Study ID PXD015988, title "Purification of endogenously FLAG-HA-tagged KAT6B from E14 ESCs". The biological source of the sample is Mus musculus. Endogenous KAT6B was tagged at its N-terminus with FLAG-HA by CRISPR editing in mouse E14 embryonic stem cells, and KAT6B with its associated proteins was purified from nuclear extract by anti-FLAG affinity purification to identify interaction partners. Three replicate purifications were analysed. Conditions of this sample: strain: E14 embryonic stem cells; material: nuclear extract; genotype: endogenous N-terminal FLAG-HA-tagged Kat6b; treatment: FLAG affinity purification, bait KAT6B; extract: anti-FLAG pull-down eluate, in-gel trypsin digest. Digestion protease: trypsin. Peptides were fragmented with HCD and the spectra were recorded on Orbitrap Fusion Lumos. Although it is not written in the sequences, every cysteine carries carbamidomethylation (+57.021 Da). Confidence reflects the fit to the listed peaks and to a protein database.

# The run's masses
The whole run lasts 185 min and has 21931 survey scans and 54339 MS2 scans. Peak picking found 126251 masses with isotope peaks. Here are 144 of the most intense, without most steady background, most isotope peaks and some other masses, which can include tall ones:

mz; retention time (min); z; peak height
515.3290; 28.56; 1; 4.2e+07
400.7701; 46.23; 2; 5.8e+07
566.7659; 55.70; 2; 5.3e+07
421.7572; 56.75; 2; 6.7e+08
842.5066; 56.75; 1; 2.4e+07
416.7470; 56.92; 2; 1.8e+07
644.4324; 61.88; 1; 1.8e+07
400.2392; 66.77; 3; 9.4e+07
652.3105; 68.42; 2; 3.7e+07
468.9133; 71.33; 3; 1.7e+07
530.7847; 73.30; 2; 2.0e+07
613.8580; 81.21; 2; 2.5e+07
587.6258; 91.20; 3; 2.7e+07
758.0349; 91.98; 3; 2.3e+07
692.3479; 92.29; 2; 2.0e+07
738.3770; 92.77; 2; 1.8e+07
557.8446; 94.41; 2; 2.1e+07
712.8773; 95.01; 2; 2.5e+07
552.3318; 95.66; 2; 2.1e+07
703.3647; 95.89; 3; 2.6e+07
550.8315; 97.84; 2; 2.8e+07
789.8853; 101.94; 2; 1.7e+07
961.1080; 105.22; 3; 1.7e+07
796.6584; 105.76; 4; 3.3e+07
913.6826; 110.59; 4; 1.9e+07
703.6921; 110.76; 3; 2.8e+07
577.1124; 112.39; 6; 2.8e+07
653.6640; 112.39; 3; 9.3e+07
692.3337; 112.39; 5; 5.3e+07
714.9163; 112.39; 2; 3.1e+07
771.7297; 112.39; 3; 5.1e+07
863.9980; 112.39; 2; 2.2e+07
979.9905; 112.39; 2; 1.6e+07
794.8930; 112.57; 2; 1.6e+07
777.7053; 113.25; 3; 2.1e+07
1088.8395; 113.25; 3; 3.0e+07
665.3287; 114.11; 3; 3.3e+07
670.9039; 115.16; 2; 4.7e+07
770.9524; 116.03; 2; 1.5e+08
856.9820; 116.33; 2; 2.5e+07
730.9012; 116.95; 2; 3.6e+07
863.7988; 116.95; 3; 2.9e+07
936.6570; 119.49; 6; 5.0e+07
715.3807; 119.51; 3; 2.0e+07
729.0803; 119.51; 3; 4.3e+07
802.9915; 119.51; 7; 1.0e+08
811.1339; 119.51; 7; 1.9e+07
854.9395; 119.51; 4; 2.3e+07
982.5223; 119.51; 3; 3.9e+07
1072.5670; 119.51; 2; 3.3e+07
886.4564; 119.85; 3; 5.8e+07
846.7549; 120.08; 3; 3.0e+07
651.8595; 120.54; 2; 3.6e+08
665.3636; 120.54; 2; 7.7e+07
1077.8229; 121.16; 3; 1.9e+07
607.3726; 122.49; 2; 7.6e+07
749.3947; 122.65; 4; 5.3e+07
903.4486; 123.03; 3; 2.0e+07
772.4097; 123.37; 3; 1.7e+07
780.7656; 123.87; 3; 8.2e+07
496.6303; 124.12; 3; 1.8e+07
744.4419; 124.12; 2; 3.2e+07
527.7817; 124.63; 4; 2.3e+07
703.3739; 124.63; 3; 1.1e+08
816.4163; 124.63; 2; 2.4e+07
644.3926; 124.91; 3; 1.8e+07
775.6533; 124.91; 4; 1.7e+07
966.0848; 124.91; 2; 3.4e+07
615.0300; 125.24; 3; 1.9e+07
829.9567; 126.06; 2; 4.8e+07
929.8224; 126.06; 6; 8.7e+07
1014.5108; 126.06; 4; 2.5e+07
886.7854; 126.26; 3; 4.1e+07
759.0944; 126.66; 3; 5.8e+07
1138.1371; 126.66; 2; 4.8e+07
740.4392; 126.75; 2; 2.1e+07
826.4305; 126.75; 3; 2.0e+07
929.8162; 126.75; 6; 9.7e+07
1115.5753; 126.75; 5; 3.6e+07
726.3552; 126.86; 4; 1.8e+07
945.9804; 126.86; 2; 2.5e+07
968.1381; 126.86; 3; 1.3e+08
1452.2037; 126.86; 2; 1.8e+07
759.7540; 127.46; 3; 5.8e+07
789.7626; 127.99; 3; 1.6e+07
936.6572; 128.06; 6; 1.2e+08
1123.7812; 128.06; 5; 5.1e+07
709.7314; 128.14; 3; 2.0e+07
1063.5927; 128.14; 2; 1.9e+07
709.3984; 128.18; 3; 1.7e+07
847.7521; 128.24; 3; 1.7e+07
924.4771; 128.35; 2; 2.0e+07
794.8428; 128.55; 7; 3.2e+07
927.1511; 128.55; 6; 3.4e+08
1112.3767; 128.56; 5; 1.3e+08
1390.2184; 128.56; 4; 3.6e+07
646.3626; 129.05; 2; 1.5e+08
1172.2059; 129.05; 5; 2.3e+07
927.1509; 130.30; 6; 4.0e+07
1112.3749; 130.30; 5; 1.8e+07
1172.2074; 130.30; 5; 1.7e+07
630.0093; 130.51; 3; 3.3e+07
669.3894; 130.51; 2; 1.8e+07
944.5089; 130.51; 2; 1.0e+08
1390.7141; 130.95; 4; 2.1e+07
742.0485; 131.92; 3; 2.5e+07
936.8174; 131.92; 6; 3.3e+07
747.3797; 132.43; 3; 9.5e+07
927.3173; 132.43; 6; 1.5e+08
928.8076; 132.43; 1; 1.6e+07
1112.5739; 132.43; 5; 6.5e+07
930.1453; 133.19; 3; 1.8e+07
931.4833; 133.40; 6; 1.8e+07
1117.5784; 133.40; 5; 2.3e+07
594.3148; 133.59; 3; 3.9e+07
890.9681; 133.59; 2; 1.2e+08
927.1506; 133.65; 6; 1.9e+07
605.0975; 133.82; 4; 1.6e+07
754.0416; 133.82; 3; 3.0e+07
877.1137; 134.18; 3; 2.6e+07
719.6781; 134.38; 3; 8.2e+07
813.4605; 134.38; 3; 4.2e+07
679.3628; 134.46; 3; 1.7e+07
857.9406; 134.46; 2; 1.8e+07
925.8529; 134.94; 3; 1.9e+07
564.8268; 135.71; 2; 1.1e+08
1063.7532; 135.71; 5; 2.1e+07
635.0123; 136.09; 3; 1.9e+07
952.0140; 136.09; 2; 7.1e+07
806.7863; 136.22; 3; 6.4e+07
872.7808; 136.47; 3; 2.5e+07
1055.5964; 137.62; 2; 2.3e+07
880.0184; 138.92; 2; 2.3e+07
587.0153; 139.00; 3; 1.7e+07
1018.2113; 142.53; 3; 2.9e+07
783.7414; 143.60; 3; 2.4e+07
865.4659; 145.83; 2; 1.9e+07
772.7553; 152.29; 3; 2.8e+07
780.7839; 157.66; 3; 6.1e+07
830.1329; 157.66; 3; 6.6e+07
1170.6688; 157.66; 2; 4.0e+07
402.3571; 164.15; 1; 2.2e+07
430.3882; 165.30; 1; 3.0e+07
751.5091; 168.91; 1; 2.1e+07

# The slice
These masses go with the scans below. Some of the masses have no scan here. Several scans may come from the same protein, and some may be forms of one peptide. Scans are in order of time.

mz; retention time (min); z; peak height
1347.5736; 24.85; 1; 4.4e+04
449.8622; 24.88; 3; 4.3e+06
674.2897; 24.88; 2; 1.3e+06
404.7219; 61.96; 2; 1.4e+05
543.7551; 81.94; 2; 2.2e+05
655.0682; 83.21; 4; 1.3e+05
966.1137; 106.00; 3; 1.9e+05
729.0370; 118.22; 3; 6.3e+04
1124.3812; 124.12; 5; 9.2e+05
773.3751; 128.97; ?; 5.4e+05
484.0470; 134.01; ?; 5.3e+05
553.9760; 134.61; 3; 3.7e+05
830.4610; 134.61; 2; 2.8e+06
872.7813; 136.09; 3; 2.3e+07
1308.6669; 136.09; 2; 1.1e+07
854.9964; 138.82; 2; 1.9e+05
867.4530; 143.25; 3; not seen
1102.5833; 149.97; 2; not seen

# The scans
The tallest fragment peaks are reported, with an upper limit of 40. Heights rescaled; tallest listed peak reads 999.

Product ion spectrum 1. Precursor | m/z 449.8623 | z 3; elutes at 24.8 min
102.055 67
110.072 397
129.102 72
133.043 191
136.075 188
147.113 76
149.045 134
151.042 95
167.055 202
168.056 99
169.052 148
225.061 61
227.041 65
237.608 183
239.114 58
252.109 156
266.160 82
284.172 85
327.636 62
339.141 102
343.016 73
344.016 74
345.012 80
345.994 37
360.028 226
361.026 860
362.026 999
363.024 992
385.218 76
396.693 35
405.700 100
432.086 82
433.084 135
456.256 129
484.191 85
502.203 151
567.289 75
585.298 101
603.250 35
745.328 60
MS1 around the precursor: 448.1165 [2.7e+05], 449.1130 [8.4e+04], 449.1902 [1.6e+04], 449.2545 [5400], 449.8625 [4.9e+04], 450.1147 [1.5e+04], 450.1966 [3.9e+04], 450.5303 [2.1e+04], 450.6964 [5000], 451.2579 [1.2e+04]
Peak labels:
102.06: imm(E)
110.07: imm(H)
129.10: y1-H2O
133.04: imm(C(cam))
136.08: imm(Y)
147.11: y1
252.11: b2
266.16: y2-H2O
284.17: y2
339.14: b3
385.22: y3
456.26: y4
484.19: b4-H2O
502.20: b4
567.29: y5-H2O
585.30: y5
603.25: b5
745.33: y6
Likeliest peptide: HNSYTCEATHK - confident, 99%
Source protein: Light chain kappa (Igk, A0A125T906)

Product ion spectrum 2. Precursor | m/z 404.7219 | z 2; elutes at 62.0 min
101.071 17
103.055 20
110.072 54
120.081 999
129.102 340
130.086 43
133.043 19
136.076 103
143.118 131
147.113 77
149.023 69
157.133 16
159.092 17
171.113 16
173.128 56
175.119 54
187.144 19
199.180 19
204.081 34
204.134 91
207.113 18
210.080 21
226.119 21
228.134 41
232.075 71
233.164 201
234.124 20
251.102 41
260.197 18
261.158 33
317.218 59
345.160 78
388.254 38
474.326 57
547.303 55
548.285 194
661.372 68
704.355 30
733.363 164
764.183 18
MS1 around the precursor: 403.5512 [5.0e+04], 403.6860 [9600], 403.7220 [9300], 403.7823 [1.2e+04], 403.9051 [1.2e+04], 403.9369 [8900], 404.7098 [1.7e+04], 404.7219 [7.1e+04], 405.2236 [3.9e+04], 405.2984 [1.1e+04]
Peak labels:
120.08: imm(F)
129.10: y1-H2O
130.09: y1-NH3
133.04: imm(C(cam))
143.12: int LG-CO
147.11: y1
171.11: int LG
204.08: int CA-CO
204.13: y2
232.08: int CA
233.16: a2
261.16: b2
317.22: y3
345.16: int LCA
388.25: y4
548.29: y5
661.37: y6
Likeliest peptide: FLCALGK - confident, 99%
Source protein: Mediator of DNA damage checkpoint protein 1 (Mdc1, Q5PSV9)

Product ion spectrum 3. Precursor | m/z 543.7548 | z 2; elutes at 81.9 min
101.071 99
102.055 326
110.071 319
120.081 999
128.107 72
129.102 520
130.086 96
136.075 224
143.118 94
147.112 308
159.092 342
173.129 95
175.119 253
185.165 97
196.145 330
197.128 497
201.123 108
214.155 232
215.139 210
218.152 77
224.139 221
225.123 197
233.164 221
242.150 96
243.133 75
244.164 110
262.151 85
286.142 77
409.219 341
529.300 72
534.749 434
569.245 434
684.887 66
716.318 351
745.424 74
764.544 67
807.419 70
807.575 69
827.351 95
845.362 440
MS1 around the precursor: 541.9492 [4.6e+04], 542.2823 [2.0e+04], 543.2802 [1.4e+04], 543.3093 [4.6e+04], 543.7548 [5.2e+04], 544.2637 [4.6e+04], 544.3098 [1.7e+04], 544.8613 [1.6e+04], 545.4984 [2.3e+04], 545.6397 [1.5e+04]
Peak labels:
101.07: a1
102.06: imm(E)
120.08: imm(F)
175.12: y1
214.16: a2
215.14: int LE-CO
224.14: b2-H2O
225.12: b2-NH3
242.15: b2
243.13: int LE
262.15: y2
409.22: y3
534.75: parent-H2O²⁺
569.25: y4
716.32: y5
827.35: y6-H2O
845.36: y6
Likeliest peptide: QLEFCFSR - confident, 99%
Source protein: La-related protein 4 (Larp4, Q8BWW4)

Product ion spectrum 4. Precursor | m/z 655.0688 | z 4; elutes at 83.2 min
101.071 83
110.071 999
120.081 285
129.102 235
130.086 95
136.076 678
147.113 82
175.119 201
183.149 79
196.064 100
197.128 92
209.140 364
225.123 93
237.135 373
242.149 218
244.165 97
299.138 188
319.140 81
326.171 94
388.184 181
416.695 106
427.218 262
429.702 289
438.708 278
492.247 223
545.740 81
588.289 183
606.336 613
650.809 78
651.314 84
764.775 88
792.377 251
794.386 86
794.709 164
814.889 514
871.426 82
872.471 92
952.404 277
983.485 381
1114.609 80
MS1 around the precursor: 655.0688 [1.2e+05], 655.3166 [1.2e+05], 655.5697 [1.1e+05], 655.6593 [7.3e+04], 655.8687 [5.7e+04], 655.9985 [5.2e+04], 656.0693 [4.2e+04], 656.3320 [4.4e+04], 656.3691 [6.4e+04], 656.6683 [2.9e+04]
Peak labels:
101.07: imm(Q)
110.07: imm(H)
120.08: imm(F)
175.12: y1
209.14: a2
237.14: b2
319.14: int GFGG
388.18: b6²⁺
427.22: int PITD
429.70: b7-H2O²⁺
438.71: b7²⁺
588.29: y6
650.81: parent-NH3⁴⁺
792.38: y8
794.39: y21³⁺
814.89: y15²⁺
871.43: y16²⁺
952.40: y9
Likeliest peptide: HVWSQHTLPITDLHCGFGGPMAR - probable, 90%
Source protein: WD repeat-containing protein 18 (Wdr18, Q4VBE8)

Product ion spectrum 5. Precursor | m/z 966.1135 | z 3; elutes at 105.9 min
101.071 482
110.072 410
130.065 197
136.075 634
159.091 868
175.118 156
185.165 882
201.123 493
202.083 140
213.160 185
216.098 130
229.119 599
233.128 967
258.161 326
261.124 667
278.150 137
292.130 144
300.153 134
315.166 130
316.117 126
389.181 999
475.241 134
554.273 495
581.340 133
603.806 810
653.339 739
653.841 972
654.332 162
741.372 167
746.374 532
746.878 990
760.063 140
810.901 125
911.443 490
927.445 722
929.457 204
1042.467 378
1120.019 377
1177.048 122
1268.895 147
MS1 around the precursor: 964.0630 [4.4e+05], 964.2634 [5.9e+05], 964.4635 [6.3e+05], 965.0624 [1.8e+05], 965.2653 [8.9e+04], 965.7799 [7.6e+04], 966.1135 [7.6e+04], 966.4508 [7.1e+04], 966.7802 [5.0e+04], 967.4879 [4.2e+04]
Peak labels:
101.07: imm(Q)
110.07: imm(H)
136.08: imm(Y)
201.12: a2
216.10: int GGT
229.12: b2
300.15: b3
654.33: y13²⁺
927.45: y9
1120.02: y20²⁺
Likeliest peptide: VEAEDLGIYYCFQGSHVPYTFGGGTK picked at isotope +1 - possible, 40%; or VEAEDLGVYYCFQGSHIPYTFGGGTK picked at isotope +1 - unlikely, 20%
Another sequence also explains some of the peaks.

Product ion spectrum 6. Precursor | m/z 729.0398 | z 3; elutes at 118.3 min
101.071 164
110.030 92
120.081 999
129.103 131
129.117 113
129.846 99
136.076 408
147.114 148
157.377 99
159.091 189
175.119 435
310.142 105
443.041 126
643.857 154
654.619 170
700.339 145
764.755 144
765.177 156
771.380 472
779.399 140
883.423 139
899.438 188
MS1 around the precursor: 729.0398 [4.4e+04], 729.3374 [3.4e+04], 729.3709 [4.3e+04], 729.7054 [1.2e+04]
Peak labels: no assignments
Likeliest peptide: unidentified

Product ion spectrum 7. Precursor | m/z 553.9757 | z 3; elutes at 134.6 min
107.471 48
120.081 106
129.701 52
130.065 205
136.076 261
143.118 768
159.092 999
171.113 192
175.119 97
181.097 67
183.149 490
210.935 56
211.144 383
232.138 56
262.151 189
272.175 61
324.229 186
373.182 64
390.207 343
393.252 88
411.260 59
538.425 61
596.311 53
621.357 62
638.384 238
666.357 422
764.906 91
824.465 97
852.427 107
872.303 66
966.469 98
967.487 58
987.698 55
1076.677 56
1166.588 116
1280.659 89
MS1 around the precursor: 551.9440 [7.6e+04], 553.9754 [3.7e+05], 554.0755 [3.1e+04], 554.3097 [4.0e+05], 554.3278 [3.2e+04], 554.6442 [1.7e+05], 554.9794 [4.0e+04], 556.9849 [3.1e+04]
Peak labels:
136.08: imm(Y)
143.12: a2
159.09: imm(W)
171.11: b2
175.12: y1
183.15: int IP-CO
211.14: int IP
262.15: y2
324.23: int IPI
373.18: y3-NH3
390.21: y3
411.26: int PILS
638.38: int PILSLN
666.36: y5
852.43: y6
966.47: y7
1166.59: y9
Likeliest peptide: GIPILSLNWLYQSR - confident, 99%
Source protein: Mediator of DNA damage checkpoint protein 1 (Mdc1, Q5PSV9)

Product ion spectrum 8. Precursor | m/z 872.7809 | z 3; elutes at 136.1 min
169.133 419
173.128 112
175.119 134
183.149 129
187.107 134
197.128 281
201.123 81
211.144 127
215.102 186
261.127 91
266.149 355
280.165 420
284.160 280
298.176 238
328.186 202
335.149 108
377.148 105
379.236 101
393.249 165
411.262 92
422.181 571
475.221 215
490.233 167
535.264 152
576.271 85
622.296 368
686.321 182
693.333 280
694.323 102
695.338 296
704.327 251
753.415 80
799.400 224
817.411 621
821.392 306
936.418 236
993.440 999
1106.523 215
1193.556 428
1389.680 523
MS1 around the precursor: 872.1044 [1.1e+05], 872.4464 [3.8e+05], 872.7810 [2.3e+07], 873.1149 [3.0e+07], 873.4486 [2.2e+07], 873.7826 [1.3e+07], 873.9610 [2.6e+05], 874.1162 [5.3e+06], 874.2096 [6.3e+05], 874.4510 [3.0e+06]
Peak labels:
169.13: int PV-CO
173.13: int LS-CO
175.12: y1
183.15: int IP-CO
187.11: a2
197.13: int PV
201.12: int LS
211.14: int IP
215.10: b2
261.13: int LM(+15.99)
266.15: int PVS-H2O
280.17: int PLS-H2O
284.16: int PVS
298.18: int PLS
328.19: b3
335.15: y2
377.15: int M(+15.99)TQ
411.26: int IPLS
422.18: y3
475.22: b4
490.23: int LM(+15.99)TQ
535.26: y4
576.27: b5
622.30: y5
686.32: b6-H2O
693.33: y6
695.34: y13²⁺
704.33: b6
753.42: b7-CH4SO
799.40: b7-H2O
817.41: b7
821.39: y7
936.42: y8
993.44: y9
1106.52: y10
1193.56: y11
1389.68: y13
Likeliest peptide: DVLM(+15.99)TQIPLSLPVSLGDQASISCR - confident, 99%
Source protein: Light chain kappa (Igk, A0A125T906)

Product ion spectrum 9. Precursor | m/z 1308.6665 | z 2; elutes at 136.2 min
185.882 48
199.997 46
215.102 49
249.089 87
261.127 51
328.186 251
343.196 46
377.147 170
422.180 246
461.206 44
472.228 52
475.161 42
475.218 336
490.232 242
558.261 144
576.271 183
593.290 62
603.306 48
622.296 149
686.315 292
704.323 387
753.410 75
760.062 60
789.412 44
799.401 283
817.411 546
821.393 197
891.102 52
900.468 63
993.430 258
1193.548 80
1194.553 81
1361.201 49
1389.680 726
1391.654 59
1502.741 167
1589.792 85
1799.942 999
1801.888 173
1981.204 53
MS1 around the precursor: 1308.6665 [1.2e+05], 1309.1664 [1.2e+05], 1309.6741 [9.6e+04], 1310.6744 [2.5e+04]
Same neutral mass as scan 8, in a different charge state and at about the same time. Shared peaks include that scan's b6, b7, y3, y5, y7, y9, y11 and y13.
Peak labels:
215.10: b2
249.09: int M(+15.99)T
261.13: int LM(+15.99)
328.19: b3
343.20: int TQI
377.15: int M(+15.99)TQ
422.18: y3
475.22: b4
490.23: int LM(+15.99)TQ
558.26: b5-H2O
576.27: b5
622.30: y5
686.32: b6-H2O
704.32: b6
753.41: b7-CH4SO
789.41: a7
799.40: b7-H2O
817.41: b7
821.39: y7
900.47: y17²⁺
993.43: y9
1193.55: y11
1194.55: y11 M+1
1389.68: y13
1502.74: y14
1589.79: y15
1799.94: y17
Likeliest peptide: DVLM(+15.99)TQIPLSLPVSLGDQASISCR - confident, 99%
Source protein: Light chain kappa (Igk, A0A125T906)

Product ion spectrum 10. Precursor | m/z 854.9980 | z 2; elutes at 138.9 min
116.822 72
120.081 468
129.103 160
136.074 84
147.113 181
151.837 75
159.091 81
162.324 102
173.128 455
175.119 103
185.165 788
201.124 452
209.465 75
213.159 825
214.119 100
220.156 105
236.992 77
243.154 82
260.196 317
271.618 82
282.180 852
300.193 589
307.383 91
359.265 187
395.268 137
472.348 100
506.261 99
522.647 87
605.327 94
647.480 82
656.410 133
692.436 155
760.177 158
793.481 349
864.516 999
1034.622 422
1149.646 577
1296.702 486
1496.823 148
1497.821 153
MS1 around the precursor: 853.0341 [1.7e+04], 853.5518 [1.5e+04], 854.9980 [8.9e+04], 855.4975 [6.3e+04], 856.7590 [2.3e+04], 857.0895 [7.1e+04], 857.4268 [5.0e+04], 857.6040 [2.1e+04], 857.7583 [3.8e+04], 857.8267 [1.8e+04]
Peak labels:
120.08: imm(F)
129.10: y1-H2O
136.07: imm(Y)
147.11: y1
173.13: int LS-CO
185.17: a2
201.12: int LS
213.16: b2
260.20: y2
282.18: b3-H2O
300.19: b3
359.27: y3
395.27: b4-H2O
472.35: y4
692.44: y6
793.48: y7
864.52: y8
1034.62: y10
1149.65: y11
1496.82: y14
1497.82: y14 M+1
Likeliest peptide: VLSLFDGIATGYLVLK - confident, 99%
Source protein: DNA (cytosine-5)-methyltransferase 3B (Dnmt3b, O88509) (or a close relative)

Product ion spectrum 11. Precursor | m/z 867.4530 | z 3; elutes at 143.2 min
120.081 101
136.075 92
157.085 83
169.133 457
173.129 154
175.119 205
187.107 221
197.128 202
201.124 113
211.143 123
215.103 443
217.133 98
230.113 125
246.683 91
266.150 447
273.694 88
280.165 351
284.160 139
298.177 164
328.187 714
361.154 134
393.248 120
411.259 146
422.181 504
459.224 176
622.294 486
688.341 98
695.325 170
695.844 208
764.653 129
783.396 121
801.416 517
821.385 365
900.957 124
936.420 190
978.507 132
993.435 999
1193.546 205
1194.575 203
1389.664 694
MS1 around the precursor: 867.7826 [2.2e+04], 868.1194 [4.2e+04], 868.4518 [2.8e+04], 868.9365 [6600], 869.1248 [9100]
Compared with scan 9, the neutral mass is about 15.98 Da lighter. Recurring here: that scan's b2, b3, y3, y5, y7, y9, y11 and y13. Shifted by that mass: that scan's b6 to 688.34, b7 to 801.42.
Peak labels:
169.13: int PV-CO
173.13: int LS-CO
175.12: y1
187.11: a2
197.13: int PV
201.12: int LS
211.14: int IP
215.10: b2
230.11: int TQ
266.15: int PVS-H2O
280.17: int PLS-H2O
284.16: int PVS
298.18: int PLS
328.19: b3
361.15: int MTQ
411.26: int IPLS
422.18: y3
459.22: b4
622.29: y5
688.34: b6
783.40: b7-H2O
801.42: b7
821.39: y7
936.42: y8
993.44: y9
1193.55: y11
1389.66: y13
Likeliest peptide: DVLMTQIPLSLPVSLGDQASISCR - confident, 99%
Source protein: Light chain kappa (Igk, A0A125T906)

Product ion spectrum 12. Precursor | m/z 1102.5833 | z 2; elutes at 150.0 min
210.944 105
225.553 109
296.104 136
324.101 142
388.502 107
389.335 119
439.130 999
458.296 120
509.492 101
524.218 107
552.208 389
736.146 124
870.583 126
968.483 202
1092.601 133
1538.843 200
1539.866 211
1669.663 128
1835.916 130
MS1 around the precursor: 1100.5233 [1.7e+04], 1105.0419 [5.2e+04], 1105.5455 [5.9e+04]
Peak labels:
296.10: a2
324.10: b2
439.13: b3
458.30: y4
524.22: a4
552.21: b4
1538.84: y14
Likeliest peptide: CYDIIPDTLLELGEIPTLK picked at isotope +1 - probable, 90%
Source protein: S-phase kinase-associated protein 2 (Skp2, Q9Z0Z3)

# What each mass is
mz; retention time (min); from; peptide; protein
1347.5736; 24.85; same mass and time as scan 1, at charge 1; HNSYTCEATHK; Igk
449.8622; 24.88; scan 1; HNSYTCEATHK; Igk
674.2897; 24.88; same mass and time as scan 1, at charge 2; HNSYTCEATHK; Igk
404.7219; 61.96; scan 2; FLCALGK; Mdc1
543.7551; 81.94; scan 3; QLEFCFSR; Larp4
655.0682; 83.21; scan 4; HVWSQHTLPITDLHCGFGGPMAR; Wdr18
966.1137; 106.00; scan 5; VEAEDLGIYYCFQGSHVPYTFGGGTK picked at isotope +1 (only a guess); -
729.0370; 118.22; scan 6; unlabelled; -
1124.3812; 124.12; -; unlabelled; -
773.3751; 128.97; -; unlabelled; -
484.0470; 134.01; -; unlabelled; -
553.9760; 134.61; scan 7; GIPILSLNWLYQSR; Mdc1
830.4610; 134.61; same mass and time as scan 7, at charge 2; GIPILSLNWLYQSR; Mdc1
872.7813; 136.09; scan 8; DVLM(+15.99)TQIPLSLPVSLGDQASISCR; Igk
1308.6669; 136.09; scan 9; DVLM(+15.99)TQIPLSLPVSLGDQASISCR; Igk
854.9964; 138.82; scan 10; VLSLFDGIATGYLVLK; Dnmt3b (or a close relative)
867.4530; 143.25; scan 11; DVLMTQIPLSLPVSLGDQASISCR; Igk
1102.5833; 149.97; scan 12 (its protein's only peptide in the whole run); CYDIIPDTLLELGEIPTLK picked at isotope +1; Skp2 (rests on one peptide)

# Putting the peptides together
- Scans 1, 8, 9 and 11: 2 peptides of Light chain kappa (Igk, A0A125T906). These scans cover residues 20-43 and 213-223 of its 238 residues.
- Scans 2 and 7: 2 peptides of Mediator of DNA damage checkpoint protein 1 (Mdc1, Q5PSV9). These scans cover residues 1555-1575 of its 1707 residues.